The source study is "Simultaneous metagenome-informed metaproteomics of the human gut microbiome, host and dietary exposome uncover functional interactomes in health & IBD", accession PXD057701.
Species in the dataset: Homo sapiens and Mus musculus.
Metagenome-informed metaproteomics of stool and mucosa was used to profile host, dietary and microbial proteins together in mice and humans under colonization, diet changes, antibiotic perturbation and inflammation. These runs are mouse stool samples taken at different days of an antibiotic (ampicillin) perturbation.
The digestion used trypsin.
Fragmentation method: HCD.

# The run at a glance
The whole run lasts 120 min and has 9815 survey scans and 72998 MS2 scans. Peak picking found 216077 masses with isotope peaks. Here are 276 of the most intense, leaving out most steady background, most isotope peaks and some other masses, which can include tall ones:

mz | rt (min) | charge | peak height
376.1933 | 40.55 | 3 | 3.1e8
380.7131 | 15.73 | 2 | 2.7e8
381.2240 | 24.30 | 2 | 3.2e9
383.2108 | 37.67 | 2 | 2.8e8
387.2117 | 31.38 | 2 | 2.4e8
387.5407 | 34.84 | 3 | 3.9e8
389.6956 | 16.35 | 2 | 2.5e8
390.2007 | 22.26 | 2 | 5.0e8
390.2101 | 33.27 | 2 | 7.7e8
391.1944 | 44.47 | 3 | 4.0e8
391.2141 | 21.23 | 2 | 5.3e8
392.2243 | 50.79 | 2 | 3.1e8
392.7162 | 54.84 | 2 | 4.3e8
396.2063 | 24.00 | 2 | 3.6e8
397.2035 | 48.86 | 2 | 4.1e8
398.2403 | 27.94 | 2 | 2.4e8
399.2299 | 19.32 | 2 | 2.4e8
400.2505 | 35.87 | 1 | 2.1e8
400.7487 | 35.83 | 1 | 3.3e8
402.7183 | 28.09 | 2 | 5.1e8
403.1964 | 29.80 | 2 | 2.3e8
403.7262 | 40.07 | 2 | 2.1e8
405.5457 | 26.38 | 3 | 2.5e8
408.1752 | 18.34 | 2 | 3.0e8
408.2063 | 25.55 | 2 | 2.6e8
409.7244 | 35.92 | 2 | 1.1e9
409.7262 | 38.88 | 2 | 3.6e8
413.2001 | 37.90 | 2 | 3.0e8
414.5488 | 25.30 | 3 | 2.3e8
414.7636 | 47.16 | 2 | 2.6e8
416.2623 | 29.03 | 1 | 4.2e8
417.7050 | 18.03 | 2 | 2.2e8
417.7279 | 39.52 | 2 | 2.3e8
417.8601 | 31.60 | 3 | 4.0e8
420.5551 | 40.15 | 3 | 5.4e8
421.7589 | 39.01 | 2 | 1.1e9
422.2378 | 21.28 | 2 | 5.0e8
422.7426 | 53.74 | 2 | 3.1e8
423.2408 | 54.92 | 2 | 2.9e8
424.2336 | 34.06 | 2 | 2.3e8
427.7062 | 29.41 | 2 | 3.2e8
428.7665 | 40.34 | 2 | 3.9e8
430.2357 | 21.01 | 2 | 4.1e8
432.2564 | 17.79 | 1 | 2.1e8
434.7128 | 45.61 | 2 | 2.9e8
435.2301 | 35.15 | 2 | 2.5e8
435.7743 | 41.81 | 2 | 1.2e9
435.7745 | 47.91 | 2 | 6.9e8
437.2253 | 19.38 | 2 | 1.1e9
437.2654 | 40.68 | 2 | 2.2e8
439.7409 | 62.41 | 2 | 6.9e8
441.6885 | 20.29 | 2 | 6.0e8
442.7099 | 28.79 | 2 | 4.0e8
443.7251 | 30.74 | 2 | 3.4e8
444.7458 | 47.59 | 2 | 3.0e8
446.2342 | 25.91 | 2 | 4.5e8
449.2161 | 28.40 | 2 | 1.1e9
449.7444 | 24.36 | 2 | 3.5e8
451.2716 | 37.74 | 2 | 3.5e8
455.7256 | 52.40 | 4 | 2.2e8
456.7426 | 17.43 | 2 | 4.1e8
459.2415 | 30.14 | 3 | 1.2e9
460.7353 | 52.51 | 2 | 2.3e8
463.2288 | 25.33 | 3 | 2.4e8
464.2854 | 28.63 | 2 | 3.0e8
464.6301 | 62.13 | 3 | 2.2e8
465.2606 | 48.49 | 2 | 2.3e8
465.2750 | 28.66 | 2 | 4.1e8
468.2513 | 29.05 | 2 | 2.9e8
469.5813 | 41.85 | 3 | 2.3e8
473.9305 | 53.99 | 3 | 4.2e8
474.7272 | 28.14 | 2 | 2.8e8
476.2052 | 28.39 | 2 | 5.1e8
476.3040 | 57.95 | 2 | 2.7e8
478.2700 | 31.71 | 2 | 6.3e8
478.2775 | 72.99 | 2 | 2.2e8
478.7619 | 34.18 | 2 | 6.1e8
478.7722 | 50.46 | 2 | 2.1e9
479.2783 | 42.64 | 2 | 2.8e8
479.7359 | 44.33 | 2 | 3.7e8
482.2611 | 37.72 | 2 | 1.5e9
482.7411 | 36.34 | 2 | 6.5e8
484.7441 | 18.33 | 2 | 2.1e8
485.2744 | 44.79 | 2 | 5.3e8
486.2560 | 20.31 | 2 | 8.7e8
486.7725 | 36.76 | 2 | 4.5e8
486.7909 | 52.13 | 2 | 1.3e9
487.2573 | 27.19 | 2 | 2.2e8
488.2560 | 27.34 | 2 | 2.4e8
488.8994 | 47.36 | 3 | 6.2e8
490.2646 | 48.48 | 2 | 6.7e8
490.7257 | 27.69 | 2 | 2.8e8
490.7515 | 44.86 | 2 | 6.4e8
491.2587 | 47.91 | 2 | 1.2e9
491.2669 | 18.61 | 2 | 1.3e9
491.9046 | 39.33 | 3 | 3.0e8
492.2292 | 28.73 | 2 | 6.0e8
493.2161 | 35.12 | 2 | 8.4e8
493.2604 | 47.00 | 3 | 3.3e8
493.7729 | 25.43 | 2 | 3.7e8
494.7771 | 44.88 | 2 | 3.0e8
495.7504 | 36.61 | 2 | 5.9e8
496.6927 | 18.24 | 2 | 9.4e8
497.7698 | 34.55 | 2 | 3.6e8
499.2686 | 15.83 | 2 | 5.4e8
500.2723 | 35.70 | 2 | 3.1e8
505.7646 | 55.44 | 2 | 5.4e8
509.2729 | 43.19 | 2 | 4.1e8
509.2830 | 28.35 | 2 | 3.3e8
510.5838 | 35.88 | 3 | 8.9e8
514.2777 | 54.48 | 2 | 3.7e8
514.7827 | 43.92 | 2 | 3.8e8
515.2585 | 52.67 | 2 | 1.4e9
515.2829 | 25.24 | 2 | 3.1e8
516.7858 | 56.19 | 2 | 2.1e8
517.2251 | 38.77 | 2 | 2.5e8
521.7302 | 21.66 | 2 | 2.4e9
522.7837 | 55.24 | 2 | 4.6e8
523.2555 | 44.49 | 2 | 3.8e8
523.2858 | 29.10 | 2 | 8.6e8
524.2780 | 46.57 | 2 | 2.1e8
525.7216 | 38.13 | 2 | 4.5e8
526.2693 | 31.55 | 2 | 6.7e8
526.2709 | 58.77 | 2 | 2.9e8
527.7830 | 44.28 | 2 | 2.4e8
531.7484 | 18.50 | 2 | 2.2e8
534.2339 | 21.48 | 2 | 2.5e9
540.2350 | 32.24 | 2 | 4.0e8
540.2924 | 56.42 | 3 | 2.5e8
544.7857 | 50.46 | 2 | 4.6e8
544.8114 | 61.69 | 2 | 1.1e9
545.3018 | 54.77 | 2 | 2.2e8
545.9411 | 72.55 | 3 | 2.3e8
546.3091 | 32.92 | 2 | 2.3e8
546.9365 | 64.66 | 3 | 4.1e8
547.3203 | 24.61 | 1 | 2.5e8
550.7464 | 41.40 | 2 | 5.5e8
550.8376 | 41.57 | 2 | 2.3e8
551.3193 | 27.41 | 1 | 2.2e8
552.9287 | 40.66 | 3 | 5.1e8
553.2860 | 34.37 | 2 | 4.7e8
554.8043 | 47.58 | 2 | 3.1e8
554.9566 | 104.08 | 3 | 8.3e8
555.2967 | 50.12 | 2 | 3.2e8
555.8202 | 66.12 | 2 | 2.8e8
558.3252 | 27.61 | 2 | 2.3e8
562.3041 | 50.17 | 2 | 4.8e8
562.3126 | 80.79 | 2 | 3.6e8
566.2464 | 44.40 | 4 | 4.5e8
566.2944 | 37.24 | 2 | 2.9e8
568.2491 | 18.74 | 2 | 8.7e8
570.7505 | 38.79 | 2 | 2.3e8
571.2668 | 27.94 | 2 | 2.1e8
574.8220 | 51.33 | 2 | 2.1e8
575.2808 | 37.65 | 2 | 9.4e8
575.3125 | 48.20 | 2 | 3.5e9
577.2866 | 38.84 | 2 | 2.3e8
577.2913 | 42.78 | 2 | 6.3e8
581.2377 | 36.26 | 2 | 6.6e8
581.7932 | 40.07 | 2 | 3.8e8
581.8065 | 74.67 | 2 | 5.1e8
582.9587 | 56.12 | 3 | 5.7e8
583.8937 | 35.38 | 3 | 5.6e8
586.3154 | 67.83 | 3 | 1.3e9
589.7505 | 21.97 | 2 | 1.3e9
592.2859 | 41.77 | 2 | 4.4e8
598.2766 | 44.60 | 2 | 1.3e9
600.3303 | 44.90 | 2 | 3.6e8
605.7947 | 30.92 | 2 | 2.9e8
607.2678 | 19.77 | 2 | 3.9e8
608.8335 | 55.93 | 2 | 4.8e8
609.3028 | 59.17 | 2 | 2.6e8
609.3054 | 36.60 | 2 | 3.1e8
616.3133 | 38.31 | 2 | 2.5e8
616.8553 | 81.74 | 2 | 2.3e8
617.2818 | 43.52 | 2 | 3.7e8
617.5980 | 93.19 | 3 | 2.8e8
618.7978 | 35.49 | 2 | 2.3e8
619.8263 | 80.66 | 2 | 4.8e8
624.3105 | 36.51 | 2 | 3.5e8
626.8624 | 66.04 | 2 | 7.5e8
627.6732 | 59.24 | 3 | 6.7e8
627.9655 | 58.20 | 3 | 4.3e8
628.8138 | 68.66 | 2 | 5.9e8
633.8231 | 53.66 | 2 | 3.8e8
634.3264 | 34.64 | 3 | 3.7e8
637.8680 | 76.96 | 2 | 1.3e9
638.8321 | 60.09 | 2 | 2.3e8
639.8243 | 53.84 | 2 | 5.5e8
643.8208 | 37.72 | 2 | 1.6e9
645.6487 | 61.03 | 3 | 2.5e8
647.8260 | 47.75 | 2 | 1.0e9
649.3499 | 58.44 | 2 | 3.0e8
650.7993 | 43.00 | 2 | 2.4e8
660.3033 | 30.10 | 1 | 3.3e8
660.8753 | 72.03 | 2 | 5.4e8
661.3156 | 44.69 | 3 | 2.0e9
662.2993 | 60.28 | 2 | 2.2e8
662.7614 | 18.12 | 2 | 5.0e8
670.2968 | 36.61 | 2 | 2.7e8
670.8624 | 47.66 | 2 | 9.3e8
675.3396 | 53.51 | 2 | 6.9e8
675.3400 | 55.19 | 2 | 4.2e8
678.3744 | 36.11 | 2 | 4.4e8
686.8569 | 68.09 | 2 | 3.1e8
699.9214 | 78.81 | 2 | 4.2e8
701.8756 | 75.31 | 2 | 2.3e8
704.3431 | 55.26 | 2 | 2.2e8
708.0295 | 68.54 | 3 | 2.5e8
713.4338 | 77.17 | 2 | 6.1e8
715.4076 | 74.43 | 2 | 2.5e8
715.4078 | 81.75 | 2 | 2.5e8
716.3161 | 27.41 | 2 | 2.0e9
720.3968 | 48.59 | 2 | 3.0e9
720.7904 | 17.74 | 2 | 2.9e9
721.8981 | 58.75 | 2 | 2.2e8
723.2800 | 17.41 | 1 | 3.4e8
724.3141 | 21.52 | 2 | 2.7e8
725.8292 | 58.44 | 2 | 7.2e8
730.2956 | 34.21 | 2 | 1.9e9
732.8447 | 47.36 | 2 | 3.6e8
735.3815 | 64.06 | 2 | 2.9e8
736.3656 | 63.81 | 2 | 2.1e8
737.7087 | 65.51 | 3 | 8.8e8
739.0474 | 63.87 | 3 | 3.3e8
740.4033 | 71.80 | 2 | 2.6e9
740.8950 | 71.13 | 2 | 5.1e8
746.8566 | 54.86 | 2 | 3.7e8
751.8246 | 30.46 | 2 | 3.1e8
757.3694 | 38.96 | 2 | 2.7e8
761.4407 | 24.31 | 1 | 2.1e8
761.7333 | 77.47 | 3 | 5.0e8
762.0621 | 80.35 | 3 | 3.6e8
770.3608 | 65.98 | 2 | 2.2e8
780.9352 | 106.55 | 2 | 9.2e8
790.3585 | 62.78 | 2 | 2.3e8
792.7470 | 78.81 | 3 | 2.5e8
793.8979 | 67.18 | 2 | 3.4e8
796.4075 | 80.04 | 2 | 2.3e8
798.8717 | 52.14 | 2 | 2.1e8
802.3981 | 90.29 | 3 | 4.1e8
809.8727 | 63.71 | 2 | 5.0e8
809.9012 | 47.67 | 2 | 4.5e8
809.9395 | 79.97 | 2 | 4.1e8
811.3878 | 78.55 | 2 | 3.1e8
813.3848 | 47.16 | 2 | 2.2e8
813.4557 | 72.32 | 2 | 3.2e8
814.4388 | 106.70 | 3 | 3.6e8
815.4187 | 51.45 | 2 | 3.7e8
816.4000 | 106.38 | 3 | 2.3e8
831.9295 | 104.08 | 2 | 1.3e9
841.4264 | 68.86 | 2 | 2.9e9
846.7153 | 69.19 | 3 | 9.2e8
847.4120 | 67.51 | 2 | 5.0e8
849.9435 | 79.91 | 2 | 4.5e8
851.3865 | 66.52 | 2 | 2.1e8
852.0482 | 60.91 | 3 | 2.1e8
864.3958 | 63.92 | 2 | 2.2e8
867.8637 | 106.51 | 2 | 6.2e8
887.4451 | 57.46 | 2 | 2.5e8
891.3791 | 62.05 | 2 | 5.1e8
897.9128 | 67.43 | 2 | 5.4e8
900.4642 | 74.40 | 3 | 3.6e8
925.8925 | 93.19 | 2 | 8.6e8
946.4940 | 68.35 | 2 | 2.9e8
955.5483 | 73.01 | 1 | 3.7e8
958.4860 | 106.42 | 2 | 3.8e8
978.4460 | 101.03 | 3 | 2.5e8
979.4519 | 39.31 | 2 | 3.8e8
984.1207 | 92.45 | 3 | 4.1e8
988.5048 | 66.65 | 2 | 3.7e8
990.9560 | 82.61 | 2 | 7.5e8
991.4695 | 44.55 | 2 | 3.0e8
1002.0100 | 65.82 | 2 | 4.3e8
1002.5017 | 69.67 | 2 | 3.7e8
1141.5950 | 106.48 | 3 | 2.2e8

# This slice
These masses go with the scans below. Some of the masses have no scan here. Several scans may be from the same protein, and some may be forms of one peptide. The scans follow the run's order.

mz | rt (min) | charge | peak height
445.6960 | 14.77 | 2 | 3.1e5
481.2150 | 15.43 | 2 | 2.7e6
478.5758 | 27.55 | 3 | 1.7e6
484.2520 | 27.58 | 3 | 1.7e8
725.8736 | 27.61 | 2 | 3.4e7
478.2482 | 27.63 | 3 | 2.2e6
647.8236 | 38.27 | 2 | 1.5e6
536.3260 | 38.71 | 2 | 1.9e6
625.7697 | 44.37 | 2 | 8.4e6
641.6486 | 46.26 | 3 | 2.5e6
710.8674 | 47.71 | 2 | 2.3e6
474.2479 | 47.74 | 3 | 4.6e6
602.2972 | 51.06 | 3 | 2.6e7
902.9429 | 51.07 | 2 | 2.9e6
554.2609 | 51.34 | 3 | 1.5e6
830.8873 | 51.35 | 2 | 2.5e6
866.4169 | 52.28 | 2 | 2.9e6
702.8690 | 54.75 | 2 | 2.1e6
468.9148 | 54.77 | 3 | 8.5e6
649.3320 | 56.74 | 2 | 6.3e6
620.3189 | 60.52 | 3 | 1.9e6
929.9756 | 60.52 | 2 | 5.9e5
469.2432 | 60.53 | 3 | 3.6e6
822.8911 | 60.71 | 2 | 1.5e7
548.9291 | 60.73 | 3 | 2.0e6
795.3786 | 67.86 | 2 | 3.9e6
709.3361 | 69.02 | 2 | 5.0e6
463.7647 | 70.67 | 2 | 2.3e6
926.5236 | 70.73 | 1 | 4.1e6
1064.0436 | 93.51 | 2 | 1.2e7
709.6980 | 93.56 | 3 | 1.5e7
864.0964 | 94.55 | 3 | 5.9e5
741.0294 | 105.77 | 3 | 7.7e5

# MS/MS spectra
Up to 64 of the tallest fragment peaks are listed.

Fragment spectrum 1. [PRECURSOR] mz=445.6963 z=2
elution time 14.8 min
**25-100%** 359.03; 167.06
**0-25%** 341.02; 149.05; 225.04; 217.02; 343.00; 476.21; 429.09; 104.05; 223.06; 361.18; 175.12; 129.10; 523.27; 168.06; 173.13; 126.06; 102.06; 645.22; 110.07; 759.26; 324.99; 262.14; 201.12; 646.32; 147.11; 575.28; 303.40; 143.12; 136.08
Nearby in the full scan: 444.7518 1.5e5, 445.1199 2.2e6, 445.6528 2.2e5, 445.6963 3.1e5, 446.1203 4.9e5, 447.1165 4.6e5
Leading candidate: EDAVDGER, fairly high
Explained peaks:
  102.06 a1
  175.12 y1
  361.18 y3
  476.21 y4
  575.28 y5
  646.32 y6

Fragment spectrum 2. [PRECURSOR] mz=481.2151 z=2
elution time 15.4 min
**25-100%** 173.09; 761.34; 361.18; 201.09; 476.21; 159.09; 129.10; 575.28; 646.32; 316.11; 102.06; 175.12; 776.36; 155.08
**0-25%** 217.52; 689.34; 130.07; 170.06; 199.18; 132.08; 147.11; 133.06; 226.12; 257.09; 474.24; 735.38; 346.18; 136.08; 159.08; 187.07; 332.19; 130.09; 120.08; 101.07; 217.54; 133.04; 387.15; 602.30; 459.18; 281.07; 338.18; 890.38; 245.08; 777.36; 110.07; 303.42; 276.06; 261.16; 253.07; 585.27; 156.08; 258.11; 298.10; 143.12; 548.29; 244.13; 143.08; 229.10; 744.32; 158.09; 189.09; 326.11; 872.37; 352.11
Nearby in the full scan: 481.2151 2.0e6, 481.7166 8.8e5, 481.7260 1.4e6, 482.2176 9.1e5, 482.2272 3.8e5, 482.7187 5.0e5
Against scan 1, this peptide measures about 71.04 Da heavier. Shared peaks include scan 1's y1, y3, y4, y5 and y6.
Leading candidate: AEDAVDGER, high
Explained peaks:
  102.06 immonium E
  158.09 y1-NH3
  159.08 int. DA-CO
  173.09 a2
  175.12 y1
  187.07 int. DA
  201.09 b2
  245.08 int. ED
  298.10 b3-H2O
  316.11 b3
  361.18 y3
  387.15 b4
  459.18 y4-NH3
  476.21 y4
  575.28 y5
  646.32 y6
  761.34 y7
  872.37 y8-H2O
  890.38 y8

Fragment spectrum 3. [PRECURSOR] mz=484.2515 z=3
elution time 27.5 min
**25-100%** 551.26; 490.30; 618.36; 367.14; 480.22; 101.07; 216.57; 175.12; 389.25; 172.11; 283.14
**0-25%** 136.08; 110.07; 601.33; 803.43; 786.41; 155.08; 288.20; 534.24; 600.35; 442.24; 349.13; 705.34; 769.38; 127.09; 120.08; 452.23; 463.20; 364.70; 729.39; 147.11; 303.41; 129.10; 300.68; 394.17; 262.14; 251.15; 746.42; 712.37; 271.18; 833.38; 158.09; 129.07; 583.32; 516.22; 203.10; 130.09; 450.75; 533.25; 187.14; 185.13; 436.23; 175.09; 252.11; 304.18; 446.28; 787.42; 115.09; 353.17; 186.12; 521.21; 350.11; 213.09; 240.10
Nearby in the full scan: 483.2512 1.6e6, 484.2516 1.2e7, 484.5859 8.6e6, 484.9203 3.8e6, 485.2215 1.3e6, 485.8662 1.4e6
Leading candidate: DNHLAPGQQTTLR, high
Explained peaks:
  101.07 immonium Q
  110.07 immonium H
  127.09 int. PG-CO
  155.08 int. PG
  158.09 y1-NH3
  175.12 y1
  185.13 int. LA
  186.12 y3-H2O++
  203.10 int. TT
  251.15 int. HL
  252.11 int. NH
  271.18 y2-NH3
  283.14 int. PGQ
  288.20 y2
  300.68 y5-H2O++
  349.13 b3-H2O
  350.11 b3-NH3
  353.17 b7++
  364.70 y6-H2O++
  367.14 b3
  389.25 y3
  436.23 int. NHLA
  442.24 y8-NH3++
  450.75 y8++
  452.23 a4
  463.20 b4-NH3
  480.22 b4
  490.30 y4
  533.25 b5-H2O
  534.24 b5-NH3
  551.26 b5
  600.35 y5-H2O
  601.33 y5-NH3
  618.36 y5
  705.34 b7
  729.39 y6-NH3
  746.42 y6
  786.41 y7-NH3
  803.43 y7
  833.38 b8

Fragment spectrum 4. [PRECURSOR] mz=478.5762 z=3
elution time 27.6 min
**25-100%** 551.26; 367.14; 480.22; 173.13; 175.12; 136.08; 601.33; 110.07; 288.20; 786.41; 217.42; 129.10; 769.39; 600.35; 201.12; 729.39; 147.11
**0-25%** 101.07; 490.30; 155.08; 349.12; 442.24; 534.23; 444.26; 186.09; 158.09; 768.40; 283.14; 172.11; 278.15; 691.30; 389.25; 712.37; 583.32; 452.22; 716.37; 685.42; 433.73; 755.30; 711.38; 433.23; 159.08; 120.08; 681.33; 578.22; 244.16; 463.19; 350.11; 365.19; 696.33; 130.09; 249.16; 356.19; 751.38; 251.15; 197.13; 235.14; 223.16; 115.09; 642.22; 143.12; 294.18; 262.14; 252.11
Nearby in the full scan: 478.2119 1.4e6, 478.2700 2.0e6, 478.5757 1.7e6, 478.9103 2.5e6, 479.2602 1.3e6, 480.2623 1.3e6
Against scan 3, this peptide measures about 17.03 Da lighter. Shared peaks include that scan's b3, b4, b5, y1, y2, y3 and y4. Shifted by that mass, divided by the ion's charge: that scan's y5 to 601.33, y6 to 729.39, y7 to 786.41, y8++ to 442.24.
Leading candidate: DNHLAPGQQ(-nh3)TTLR, medium or DNHLAPGQ(-nh3)QTTLR, very low
Explained peaks for the leading candidate:
  101.07 immonium Q
  110.07 immonium H
  155.08 int. PG
  158.09 y1-NH3
  175.12 y1
  186.09 int. GQ
  223.16 int. HL-CO
  251.15 int. HL
  252.11 int. NH
  283.14 int. PGQ
  288.20 y2
  349.12 b3-H2O
  356.19 y6-H2O++
  367.14 b3
  389.25 y3
  433.23 y8-H2O++
  433.73 y8-NH3++
  442.24 y8++
  452.22 a4
  463.19 b4-NH3
  480.22 b4
  490.30 y4
  534.23 b5-NH3
  551.26 b5
  583.32 y5-H2O
  601.33 y5
  711.38 y6-H2O
  712.37 y6-NH3
  729.39 y6
  768.40 y7-H2O
  769.39 y7-NH3
  786.41 y7

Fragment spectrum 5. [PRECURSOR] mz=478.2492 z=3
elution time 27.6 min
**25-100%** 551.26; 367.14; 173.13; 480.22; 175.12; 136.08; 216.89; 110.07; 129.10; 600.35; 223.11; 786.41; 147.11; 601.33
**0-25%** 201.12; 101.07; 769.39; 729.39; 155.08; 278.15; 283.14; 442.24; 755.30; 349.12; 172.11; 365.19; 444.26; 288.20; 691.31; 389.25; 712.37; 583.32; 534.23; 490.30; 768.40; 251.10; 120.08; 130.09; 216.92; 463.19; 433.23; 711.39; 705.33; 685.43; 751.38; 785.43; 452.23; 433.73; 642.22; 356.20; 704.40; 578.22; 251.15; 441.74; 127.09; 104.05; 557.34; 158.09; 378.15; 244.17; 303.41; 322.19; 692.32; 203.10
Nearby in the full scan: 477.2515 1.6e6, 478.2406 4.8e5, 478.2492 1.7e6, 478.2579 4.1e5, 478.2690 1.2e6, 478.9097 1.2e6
Leading candidate: DNHLAPGQQT(-h2o)TLR, low
Explained peaks:
  101.07 immonium Q
  110.07 immonium H
  158.09 y1-NH3
  175.12 y1
  283.14 int. PGQ
  288.20 y2
  322.19 int. HLA
  349.12 b3-H2O
  356.20 y6-NH3++
  367.14 b3
  389.25 y3
  433.23 y8-NH3++
  441.74 y8++
  452.23 a4
  463.19 b4-NH3
  480.22 b4
  534.23 b5-NH3
  551.26 b5
  583.32 y5-NH3
  600.35 y5
  705.33 b7
  711.39 y6-NH3
  768.40 y7-NH3
  785.43 y7

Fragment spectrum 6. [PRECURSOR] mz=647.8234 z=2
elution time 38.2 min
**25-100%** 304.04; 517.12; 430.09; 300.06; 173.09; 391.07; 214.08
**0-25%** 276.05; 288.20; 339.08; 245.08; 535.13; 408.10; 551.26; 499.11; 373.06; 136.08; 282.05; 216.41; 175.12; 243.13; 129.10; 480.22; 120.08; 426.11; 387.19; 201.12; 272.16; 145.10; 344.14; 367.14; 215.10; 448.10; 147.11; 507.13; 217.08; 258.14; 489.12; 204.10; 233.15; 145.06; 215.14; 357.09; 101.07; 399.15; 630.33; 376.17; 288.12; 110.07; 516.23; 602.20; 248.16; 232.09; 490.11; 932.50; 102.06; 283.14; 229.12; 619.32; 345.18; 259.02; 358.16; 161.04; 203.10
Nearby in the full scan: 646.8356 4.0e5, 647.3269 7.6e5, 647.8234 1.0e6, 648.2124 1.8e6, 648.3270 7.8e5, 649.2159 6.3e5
Relative to scan 3, the neutral mass is about 156.10 Da lighter. The peaks in common include scan 3's b3, b4 and b5. Shifted by that mass: that scan's y3 to 233.15 (y2 here).
Leading candidate: DNHLAPGQQTTL, low
Explained peaks:
  101.07 immonium Q
  110.07 immonium H
  215.14 y2-H2O
  233.15 y2
  367.14 b3
  480.22 b4
  551.26 b5

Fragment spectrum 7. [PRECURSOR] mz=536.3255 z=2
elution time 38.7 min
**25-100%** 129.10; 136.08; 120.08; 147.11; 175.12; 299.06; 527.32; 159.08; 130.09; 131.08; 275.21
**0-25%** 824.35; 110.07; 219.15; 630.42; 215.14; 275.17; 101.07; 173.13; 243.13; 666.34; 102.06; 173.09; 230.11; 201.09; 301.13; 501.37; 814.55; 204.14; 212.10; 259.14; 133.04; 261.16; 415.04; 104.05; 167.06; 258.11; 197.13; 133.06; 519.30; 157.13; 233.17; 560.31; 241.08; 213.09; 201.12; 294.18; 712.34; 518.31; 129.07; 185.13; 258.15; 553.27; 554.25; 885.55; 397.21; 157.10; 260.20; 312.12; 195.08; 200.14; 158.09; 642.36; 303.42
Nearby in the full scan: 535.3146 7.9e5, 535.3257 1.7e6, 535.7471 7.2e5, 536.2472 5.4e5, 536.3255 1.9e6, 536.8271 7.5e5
Leading candidate: QEALELIKK, high
Explained peaks:
  101.07 a1
  102.06 immonium E
  129.10 y1-H2O
  130.09 y1-NH3
  147.11 y1
  230.11 a2
  241.08 b2-NH3
  258.11 b2
  275.21 y2
  312.12 b3-NH3
  501.37 y4
  527.32 p-H2O++
  553.27 b5-H2O
  554.25 b5-NH3
  630.42 y5
  666.34 b6-H2O
  814.55 y7

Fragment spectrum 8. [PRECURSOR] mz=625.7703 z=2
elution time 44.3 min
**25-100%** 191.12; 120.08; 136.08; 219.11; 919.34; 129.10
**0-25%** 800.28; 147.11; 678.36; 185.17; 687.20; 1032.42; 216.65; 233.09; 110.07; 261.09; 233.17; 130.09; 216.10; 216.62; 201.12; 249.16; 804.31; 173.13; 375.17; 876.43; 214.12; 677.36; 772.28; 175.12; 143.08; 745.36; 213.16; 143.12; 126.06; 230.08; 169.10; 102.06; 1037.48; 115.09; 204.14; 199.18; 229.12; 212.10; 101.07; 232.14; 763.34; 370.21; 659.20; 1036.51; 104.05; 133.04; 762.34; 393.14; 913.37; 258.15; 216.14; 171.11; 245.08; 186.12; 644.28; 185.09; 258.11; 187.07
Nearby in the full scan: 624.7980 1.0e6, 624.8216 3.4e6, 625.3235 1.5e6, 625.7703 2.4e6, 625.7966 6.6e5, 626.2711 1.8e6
Leading candidate: AFIDC(cam)C(cam)NHIT, high
Explained peaks:
  102.06 y1-H2O
  110.07 immonium H
  120.08 immonium F
  133.04 immonium C(cam)
  191.12 a2
  219.11 b2
  370.21 y3
  644.28 y5
  804.31 y6
  919.34 y7
  1032.42 y8

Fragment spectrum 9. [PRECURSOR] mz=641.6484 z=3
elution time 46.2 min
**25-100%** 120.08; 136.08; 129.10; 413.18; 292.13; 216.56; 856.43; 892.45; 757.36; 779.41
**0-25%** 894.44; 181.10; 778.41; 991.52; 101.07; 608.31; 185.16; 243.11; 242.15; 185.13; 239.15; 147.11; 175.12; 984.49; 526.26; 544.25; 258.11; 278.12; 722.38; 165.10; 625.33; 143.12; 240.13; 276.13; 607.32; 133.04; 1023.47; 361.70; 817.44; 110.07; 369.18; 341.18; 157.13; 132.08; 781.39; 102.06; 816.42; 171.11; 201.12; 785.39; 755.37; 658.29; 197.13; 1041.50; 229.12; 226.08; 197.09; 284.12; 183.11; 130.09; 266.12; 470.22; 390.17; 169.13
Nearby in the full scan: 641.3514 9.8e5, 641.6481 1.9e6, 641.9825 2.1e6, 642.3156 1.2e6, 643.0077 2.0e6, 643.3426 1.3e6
Leading candidate: QKPDGVFQEDGPVIHQE, fairly high
Explained peaks:
  101.07 a1
  102.06 immonium E
  110.07 immonium H
  120.08 b2-H2O++
  239.15 b2-H2O
  240.13 b2-NH3
  258.11 y2-H2O
  341.18 int. KPD
  361.70 y6++
  369.18 int. PDGV
  413.18 y3
  526.26 b5
  607.32 b6-H2O
  608.31 b6-NH3
  625.33 b6
  722.38 y6
  755.37 b7-NH3
  779.41 y7
  894.44 y8
  1023.47 y9

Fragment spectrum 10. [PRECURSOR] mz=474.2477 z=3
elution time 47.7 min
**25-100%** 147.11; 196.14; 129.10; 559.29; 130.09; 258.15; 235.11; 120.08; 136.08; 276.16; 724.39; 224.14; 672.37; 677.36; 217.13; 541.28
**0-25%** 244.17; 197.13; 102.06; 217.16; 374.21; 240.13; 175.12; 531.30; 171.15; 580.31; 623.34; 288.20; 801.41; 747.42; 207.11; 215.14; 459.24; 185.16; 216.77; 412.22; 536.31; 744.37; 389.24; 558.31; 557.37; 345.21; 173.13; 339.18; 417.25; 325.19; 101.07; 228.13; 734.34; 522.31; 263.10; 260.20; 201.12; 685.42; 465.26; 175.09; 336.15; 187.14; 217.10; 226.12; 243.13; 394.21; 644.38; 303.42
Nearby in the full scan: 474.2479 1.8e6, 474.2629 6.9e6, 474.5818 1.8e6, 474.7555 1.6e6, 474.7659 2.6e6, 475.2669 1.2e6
Leading candidate: KGIC(cam)VADPYEIR, high
Explained peaks:
  102.06 immonium E
  136.08 immonium Y
  175.12 y1
  288.20 y2
  339.18 y5++
  417.25 y3
  459.24 b4
  541.28 b5-NH3
  558.31 b5
  580.31 y4
  677.36 y5
  744.37 b7

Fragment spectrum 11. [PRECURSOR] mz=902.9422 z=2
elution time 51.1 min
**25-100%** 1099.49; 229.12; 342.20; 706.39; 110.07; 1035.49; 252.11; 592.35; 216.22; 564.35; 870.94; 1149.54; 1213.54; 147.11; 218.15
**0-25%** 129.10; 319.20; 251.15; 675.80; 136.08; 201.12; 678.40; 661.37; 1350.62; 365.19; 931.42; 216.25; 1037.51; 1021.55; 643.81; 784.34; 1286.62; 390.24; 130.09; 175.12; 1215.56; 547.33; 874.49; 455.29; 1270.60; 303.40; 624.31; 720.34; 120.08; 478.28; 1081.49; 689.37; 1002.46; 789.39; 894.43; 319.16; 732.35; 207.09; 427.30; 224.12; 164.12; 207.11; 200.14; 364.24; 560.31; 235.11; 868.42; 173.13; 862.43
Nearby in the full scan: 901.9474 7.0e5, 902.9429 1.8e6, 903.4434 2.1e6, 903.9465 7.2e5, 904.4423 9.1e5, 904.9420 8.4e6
Leading candidate: VELLHNPAFC(cam)SM(ox)ATAK, high
Explained peaks:
  110.07 immonium H
  120.08 immonium F
  129.10 y1-H2O
  130.09 y1-NH3
  147.11 y1
  200.14 y2-H2O
  201.12 a2
  218.15 y2
  224.12 int. HN-CO
  229.12 b2
  251.15 int. LH
  252.11 int. HN
  319.20 y3
  342.20 b3
  364.24 int. LLH
  365.19 int. LHN
  390.24 y4
  427.30 a4
  455.29 b4
  478.28 int. LLHN
  564.35 a5
  592.35 b5
  624.31 y6
  675.80 y12++
  689.37 b6-NH3
  706.39 b6
  732.35 y13++
  784.34 y7
  870.94 p-CH4SO++
  874.49 b8
  894.43 p-NH3++
  931.42 y8
  1021.55 b9
  1035.49 y10-CH4SO
  1081.49 y10-H2O
  1099.49 y10
  1149.54 y11-CH4SO
  1213.54 y11
  1350.62 y12

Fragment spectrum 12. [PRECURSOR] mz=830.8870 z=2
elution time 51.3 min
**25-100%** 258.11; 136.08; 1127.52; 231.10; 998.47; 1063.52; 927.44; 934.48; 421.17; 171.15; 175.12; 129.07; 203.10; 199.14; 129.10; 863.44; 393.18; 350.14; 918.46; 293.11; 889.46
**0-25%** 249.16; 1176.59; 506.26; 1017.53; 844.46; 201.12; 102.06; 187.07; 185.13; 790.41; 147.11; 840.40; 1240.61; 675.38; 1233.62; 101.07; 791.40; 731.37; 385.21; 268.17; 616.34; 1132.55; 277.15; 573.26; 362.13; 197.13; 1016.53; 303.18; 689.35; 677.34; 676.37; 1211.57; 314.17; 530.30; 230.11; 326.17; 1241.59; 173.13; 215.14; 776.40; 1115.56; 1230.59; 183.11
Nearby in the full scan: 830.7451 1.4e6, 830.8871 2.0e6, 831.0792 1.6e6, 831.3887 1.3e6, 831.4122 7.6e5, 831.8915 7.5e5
Leading candidate: AGEYIEASYM(ox)NLQR, high
Explained peaks:
  101.07 a2
  102.06 immonium E
  129.07 b2
  136.08 immonium Y
  175.12 y1
  230.11 a3
  258.11 b3
  303.18 y2
  314.17 int. IEA
  350.14 int. GEY
  393.18 a4
  421.17 b4
  530.30 y4
  677.34 y5
  776.40 y6-CH4SO
  840.40 y6
  863.44 y7-CH4SO
  927.44 y7
  934.48 y8-CH4SO
  998.47 y8
  1063.52 y9-CH4SO
  1127.52 y9
  1240.61 y10

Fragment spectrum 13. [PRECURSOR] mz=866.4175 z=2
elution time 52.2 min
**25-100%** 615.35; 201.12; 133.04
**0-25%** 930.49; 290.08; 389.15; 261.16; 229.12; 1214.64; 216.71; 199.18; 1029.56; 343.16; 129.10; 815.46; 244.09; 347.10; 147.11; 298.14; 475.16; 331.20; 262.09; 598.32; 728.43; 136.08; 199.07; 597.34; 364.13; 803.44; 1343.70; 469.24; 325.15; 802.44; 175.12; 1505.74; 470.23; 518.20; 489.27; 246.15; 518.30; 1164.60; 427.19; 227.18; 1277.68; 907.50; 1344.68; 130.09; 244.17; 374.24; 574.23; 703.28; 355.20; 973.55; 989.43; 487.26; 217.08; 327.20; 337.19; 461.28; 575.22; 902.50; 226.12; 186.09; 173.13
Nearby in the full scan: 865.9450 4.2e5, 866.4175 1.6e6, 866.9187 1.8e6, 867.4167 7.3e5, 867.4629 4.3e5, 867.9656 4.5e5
Leading candidate: DIC(cam)EGQVN(deam)SLPGSINK, high
Explained peaks:
  129.10 y1-H2O
  130.09 y1-NH3
  133.04 immonium C(cam)
  147.11 y1
  186.09 int. GQ
  201.12 a2
  229.12 b2
  261.16 y2
  262.09 int. C(cam)E-CO
  290.08 int. C(cam)E
  343.16 int. QVN(deam)
  347.10 int. C(cam)EG
  355.20 int. SLPG
  374.24 y3
  389.15 b3
  461.28 y4
  469.24 int. PGSIN
  475.16 int. C(cam)EGQ
  518.20 b4
  518.30 y5
  597.34 y6-H2O
  598.32 y6-NH3
  615.35 y6
  703.28 b6
  728.43 y7
  815.46 y8
  930.49 y9
  1029.56 y10
  1214.64 y12
  1343.70 y13

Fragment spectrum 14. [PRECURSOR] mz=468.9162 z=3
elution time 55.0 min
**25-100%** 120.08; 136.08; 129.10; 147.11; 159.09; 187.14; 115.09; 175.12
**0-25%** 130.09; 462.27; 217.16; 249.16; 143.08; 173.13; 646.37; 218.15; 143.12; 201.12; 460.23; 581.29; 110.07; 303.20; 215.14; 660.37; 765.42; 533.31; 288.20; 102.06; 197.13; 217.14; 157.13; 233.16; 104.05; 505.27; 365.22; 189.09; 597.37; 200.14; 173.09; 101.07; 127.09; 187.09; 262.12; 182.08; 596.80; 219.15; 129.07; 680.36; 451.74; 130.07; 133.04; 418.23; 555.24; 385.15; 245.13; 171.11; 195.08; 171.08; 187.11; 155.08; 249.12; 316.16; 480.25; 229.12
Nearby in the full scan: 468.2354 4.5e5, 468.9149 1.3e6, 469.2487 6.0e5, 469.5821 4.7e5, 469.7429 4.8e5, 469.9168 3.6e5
Leading candidate: AAVFNHFISDGVK, high
Explained peaks:
  110.07 immonium H
  115.09 a2
  120.08 immonium F
  129.10 y1-H2O
  130.09 y1-NH3
  143.08 b2
  147.11 y1
  303.20 y3
  418.23 y4
  451.74 y8++
  505.27 y5
  765.42 y7

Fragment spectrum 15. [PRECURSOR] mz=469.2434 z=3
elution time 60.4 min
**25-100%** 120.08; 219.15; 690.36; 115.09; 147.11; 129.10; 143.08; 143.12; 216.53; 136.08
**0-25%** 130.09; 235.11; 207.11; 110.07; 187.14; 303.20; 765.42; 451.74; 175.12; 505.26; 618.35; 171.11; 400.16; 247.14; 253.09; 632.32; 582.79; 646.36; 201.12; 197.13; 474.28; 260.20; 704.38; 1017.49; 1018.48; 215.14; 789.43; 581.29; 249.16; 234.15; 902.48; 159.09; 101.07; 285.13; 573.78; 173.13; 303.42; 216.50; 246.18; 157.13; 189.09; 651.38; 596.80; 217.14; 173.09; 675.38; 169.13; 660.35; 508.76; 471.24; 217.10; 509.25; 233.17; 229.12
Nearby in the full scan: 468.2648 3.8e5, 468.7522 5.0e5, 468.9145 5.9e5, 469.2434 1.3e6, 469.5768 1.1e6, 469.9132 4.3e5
Relative to scan 14, the neutral mass is about 0.98 Da heavier. Shared peaks include scan 14's b2, y1, y3, y5, y7 and y8++.
Leading candidate: AAVFN(deam)HFISDGVK, high
Explained peaks:
  110.07 immonium H
  115.09 a2
  120.08 immonium F
  129.10 y1-H2O
  130.09 y1-NH3
  143.08 b2
  143.12 int. AV-CO
  147.11 y1
  171.11 int. AV
  173.13 int. IS-CO
  201.12 int. IS
  219.15 int. VF-CO
  246.18 y2
  247.14 int. VF
  253.09 int. N(deam)H
  285.13 int. HF
  303.20 y3
  400.16 int. FN(deam)H
  451.74 y8++
  505.26 y5
  509.25 y9++
  573.78 y10-H2O++
  582.79 y10++
  618.35 y6
  632.32 y11++
  765.42 y7
  902.48 y8
  1017.49 y9

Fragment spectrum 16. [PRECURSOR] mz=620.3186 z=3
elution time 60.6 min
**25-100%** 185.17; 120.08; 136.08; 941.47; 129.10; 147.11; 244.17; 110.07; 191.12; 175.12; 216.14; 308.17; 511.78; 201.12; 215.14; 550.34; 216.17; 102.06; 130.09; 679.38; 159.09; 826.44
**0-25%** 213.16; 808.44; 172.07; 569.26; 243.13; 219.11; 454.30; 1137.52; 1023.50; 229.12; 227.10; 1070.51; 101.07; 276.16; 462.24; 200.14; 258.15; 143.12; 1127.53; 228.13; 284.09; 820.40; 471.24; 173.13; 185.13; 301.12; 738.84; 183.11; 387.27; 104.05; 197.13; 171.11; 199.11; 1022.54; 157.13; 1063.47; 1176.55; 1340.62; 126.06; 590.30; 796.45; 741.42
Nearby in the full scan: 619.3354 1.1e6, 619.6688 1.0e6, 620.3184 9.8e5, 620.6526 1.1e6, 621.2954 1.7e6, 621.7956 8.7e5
Leading candidate: VIAVHYLDQTEQWEK, high
Explained peaks:
  101.07 immonium Q
  102.06 immonium E
  110.07 immonium H
  129.10 y1-H2O
  130.09 y1-NH3
  136.08 immonium Y
  147.11 y1
  159.09 immonium W
  185.17 a2
  213.16 b2
  258.15 y2-H2O
  276.16 y2
  308.17 int. AVH
  462.24 y3
  471.24 int. AVHY
  590.30 y4
  738.84 y11++
  820.40 y6
  1022.54 b9-NH3
  1063.47 y8
  1176.55 y9

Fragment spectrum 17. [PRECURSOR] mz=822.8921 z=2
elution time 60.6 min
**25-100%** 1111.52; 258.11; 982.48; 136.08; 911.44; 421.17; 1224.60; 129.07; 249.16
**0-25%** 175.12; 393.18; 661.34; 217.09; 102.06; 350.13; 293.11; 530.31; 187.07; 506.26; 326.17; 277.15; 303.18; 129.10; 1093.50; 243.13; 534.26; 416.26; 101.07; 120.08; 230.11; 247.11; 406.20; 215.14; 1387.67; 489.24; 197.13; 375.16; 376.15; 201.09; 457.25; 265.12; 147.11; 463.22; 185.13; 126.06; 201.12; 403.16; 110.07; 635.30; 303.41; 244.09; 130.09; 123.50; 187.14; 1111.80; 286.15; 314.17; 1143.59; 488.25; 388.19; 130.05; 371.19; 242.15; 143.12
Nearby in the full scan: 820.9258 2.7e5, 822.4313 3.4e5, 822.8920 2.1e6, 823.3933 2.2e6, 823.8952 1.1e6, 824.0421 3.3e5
Relative to scan 12, the neutral mass is about 15.99 Da lighter. Shared peaks include that scan's b2, b3, b4, y1, y2 and y4. Moved by the same mass: that scan's y5 to 661.34, y7 to 911.44, y8 to 982.48, y9 to 1111.52, y10 to 1224.60.
Leading candidate: AGEYIEASYMNLQR, high
Explained peaks:
  101.07 a2
  102.06 immonium E
  129.07 b2
  136.08 immonium Y
  175.12 y1
  187.07 int. GE
  201.09 int. EA
  215.14 int. IE-CO
  230.11 a3
  242.15 int. LQ
  243.13 int. IE
  249.16 int. YI-CO
  258.11 b3
  265.12 int. EY-CO
  277.15 int. YI
  293.11 int. EY
  303.18 y2
  314.17 int. IEA
  350.13 int. GEY
  388.19 int. EYI-H2O
  393.18 a4
  403.16 b4-H2O
  406.20 int. EYI
  416.26 y3
  421.17 b4
  463.22 int. GEYI
  506.26 a5
  530.31 y4
  534.26 b5
  661.34 y5
  911.44 y7
  982.48 y8
  1111.52 y9
  1224.60 y10
  1387.67 y11

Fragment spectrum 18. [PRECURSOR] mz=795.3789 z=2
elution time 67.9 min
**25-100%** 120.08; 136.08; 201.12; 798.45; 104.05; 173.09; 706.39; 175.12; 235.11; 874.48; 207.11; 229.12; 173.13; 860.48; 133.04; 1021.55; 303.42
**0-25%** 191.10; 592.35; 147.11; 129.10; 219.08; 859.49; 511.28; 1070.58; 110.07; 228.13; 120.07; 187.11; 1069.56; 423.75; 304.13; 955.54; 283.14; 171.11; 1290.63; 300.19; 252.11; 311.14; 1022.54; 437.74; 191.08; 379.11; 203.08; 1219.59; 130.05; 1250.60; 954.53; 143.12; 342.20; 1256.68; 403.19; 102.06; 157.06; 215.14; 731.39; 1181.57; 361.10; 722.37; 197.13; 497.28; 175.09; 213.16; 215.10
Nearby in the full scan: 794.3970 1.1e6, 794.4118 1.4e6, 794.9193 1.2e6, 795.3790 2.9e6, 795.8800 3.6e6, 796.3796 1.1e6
Compared with scan 11, this peptide measures about 215.13 Da lighter. Recurring here: that scan's b2, b3, b5, b6, b8 and b9.
Leading candidate: VELLHNPAFC(cam)SMAT, high
Explained peaks:
  102.06 y1-H2O
  104.05 immonium M
  110.07 immonium H
  120.07 y1
  120.08 immonium F
  133.04 immonium C(cam)
  173.09 y2-H2O
  175.09 int. MA-CO
  191.08 int. SM-CO
  191.10 y2
  201.12 a2
  203.08 int. MA
  219.08 int. SM
  229.12 b2
  252.11 int. HN
  304.13 y3-H2O
  342.20 b3
  361.10 int. C(cam)SM-H2O
  379.11 int. C(cam)SM
  437.74 b8++
  511.28 b9++
  592.35 b5
  706.39 b6
  874.48 b8
  1021.55 b9
  1181.57 b10
  1250.60 b11-H2O

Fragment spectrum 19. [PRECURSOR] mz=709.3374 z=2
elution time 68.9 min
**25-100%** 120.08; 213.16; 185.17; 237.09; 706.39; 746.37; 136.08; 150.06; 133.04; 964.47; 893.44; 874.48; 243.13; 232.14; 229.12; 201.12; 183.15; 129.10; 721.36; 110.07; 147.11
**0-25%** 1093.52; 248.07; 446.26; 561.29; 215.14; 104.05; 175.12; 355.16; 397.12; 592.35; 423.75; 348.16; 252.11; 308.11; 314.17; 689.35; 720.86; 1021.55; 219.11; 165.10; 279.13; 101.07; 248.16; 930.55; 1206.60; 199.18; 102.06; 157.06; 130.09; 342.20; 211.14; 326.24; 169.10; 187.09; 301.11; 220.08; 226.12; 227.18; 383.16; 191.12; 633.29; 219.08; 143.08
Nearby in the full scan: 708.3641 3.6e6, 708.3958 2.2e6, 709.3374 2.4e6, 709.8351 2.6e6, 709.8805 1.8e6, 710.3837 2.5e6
Compared with scan 18, this peptide measures about 172.08 Da lighter. The peaks in common include that scan's b2, b3, b5, b6, b8 and b9.
Leading candidate: VELLHNPAFC(cam)SM, high
Explained peaks:
  102.06 immonium E
  104.05 immonium M
  110.07 immonium H
  120.08 immonium F
  133.04 immonium C(cam)
  150.06 y1
  201.12 a2
  219.08 y2-H2O
  229.12 b2
  237.09 y2
  342.20 b3
  397.12 y3
  592.35 b5
  706.39 b6
  874.48 b8
  1021.55 b9

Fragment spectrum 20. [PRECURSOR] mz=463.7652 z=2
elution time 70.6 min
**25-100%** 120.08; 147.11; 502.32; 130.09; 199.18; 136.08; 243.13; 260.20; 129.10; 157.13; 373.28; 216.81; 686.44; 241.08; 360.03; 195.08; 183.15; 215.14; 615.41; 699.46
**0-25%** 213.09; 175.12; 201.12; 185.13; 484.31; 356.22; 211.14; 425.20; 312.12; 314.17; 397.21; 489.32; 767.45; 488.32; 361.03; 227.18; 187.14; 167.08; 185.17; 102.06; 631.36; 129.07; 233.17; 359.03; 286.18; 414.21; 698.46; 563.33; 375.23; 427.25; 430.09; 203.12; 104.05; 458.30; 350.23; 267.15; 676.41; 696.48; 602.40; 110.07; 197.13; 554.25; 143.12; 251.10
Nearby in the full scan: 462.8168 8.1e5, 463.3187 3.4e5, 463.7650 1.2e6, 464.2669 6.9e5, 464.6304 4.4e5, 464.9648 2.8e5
Leading candidate: (pyro)-QEALELIK, high
Explained peaks:
  102.06 immonium E
  129.10 y1-H2O
  130.09 y1-NH3
  147.11 y1
  213.09 a2
  241.08 b2
  260.20 y2
  312.12 b3
  314.17 int. EAL
  356.22 int. LEL
  373.28 y3
  397.21 a4
  425.20 b4
  427.25 int. ALEL
  484.31 y4-H2O
  502.32 y4
  554.25 b5
  615.41 y5
  686.44 y6

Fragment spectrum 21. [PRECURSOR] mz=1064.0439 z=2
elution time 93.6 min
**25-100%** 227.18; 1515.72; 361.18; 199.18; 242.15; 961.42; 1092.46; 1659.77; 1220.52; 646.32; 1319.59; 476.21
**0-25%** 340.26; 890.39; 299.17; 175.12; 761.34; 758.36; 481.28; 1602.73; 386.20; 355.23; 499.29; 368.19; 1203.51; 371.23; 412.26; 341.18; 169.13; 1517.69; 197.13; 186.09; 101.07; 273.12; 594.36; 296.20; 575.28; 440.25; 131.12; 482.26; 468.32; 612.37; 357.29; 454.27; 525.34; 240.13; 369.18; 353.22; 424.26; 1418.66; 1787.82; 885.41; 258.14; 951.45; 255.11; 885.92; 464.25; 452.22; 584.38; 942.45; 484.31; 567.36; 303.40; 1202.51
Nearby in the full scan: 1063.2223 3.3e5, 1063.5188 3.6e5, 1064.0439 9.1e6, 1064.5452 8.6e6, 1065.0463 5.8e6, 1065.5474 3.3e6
Compared with scan 2, the neutral mass is about 1165.66 Da heavier. Shared peaks include scan 2's y1, y3, y4, y5, y6, y7 and y8.
Leading candidate: IILQGSPVVQMAEDAVDGER, high
Explained peaks:
  101.07 immonium Q
  169.13 int. PV-CO
  175.12 y1
  186.09 int. QG
  197.13 int. PV
  199.18 a2
  227.18 b2
  242.15 int. LQ
  255.11 int. QGS-H2O
  273.12 int. QGS
  296.20 int. PVV
  299.17 int. LQG
  340.26 b3
  341.18 int. GSPV
  355.23 int. ILQ
  361.18 y3
  386.20 int. LQGS
  412.26 int. ILQG
  424.26 int. PVVQ
  468.32 b4
  476.21 y4
  525.34 b5
  575.28 y5
  584.38 a6
  594.36 b6-H2O
  612.37 b6
  646.32 y6
  758.36 y14++
  761.34 y7
  885.41 y17-H2O++
  890.39 y8
  942.45 y18-NH3++
  961.42 y9
  1092.46 y10
  1202.51 y11-H2O
  1220.52 y11
  1319.59 y12
  1418.66 y13
  1515.72 y14
  1602.73 y15
  1659.77 y16
  1787.82 y17

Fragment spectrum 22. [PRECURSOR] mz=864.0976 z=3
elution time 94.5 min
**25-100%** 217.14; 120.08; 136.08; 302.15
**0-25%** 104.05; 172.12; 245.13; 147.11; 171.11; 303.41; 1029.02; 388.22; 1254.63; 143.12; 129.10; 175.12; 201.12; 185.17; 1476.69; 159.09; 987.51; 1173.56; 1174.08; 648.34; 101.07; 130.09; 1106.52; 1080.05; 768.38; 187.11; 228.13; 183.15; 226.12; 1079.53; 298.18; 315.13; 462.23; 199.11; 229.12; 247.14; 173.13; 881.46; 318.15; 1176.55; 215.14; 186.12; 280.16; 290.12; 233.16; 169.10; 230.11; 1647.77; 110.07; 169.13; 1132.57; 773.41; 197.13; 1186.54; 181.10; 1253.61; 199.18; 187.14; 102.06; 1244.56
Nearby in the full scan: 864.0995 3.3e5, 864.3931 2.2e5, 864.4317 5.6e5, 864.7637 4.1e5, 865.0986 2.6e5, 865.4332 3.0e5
Relative to scan 16, the neutral mass is about 731.34 Da heavier. The peaks in common include that scan's y1, y3 and y9.
Leading candidate: MIGMTPTVIAVHYLDQTEQWEK, fairly high
Explained peaks:
  101.07 immonium Q
  102.06 immonium E
  104.05 immonium M
  110.07 immonium H
  129.10 y1-H2O
  130.09 y1-NH3
  136.08 immonium Y
  143.12 int. IG-CO
  147.11 y1
  159.09 immonium W
  171.11 int. IG
  173.13 int. TV-CO
  181.10 int. TP-H2O
  199.11 int. TP
  201.12 int. TV
  217.14 a2
  229.12 int. LD
  230.11 int. QT
  245.13 b2
  280.16 int. PTV-H2O
  290.12 int. GMT
  298.18 int. PTV
  302.15 b3
  462.23 y3
  1029.02 y17++
  1079.53 y18++
  1176.55 y9
  1476.69 y11

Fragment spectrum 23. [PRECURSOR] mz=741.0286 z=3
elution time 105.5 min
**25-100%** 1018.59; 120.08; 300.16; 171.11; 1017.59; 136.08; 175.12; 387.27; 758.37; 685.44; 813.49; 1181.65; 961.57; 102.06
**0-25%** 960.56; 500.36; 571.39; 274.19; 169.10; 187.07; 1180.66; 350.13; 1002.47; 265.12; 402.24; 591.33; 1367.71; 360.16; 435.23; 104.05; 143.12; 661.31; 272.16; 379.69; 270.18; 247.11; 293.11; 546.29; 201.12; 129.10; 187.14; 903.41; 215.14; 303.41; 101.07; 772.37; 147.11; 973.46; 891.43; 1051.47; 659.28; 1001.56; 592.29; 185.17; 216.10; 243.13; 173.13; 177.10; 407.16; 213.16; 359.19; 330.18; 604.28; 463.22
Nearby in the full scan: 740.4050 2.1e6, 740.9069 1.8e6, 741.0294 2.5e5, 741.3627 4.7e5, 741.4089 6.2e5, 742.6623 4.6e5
Leading candidate: PAMPFDLMVFVTNPDGSPASK, high
Explained peaks:
  104.05 immonium M
  120.08 immonium F
  129.10 y1-H2O
  147.11 y1
  169.10 b2
  379.69 y8++
  402.24 y4
  546.29 y6
  659.28 b6
  661.31 y7
  758.37 y8
  772.37 b7
  903.41 b8
  973.46 y10
  1002.47 b9

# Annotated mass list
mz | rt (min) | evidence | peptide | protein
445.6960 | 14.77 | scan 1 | EDAVDGER | C3
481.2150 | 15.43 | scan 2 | AEDAVDGER | C3
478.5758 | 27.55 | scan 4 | DNHLAPGQQ(-nh3)TTLR (uncertain) | C3, if the peptide is right
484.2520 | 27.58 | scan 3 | DNHLAPGQQTTLR | C3
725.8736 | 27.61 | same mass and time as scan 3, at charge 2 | DNHLAPGQQTTLR | C3
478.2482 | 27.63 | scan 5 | DNHLAPGQQT(-h2o)TLR (only a guess) | C3, if the peptide is right
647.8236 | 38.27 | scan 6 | DNHLAPGQQTTL (uncertain) | C3, if the peptide is right
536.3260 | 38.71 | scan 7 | QEALELIKK | C3
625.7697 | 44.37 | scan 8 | AFIDC(cam)C(cam)NHIT | C3
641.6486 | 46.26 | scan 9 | QKPDGVFQEDGPVIHQE | C3
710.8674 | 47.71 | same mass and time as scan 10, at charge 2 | KGIC(cam)VADPYEIR | C3
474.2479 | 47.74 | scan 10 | KGIC(cam)VADPYEIR | C3
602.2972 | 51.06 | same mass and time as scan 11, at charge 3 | VELLHNPAFC(cam)SM(ox)ATAK | C3
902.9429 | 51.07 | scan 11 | VELLHNPAFC(cam)SM(ox)ATAK | C3
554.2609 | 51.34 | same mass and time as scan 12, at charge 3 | AGEYIEASYM(ox)NLQR | C3
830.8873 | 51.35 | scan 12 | AGEYIEASYM(ox)NLQR | C3
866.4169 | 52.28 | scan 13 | DIC(cam)EGQVN(deam)SLPGSINK | C3
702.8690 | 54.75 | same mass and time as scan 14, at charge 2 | AAVFNHFISDGVK | C3
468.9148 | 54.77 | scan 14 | AAVFNHFISDGVK | C3
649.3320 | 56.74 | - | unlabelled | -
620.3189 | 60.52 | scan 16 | VIAVHYLDQTEQWEK | C3
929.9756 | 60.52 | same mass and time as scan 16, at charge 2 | VIAVHYLDQTEQWEK | C3
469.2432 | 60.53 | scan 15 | AAVFN(deam)HFISDGVK | C3
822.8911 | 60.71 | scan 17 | AGEYIEASYMNLQR | C3
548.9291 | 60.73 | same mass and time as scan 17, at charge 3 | AGEYIEASYMNLQR | C3
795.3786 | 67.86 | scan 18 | VELLHNPAFC(cam)SMAT | C3
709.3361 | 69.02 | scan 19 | VELLHNPAFC(cam)SM | C3
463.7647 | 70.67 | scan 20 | (pyro)-QEALELIK | C3
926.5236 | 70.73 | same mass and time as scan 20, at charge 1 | (pyro)-QEALELIK | C3
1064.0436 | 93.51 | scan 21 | IILQGSPVVQMAEDAVDGER | C3
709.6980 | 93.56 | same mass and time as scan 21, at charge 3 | IILQGSPVVQMAEDAVDGER | C3
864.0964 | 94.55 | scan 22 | MIGMTPTVIAVHYLDQTEQWEK | C3
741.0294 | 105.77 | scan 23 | PAMPFDLMVFVTNPDGSPASK | C3

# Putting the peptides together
- Scans 1, 2, 3, 7, 8, 9, 10, 11, 12, 13, 14, 15, 16, 17, 18, 19, 20, 21, 22 and 23: 18 peptides of Complement C3 (C3, P01027, Mus musculus). These scans cover residues 367-387, 571-583, 723-732, 813-824, 864-879, 914-926, 980-999, 1015-1036, 1043-1051, 1112-1128 and 1156-1185 of its 1663 residues. Scans 4, 5 and 6 may belong here too.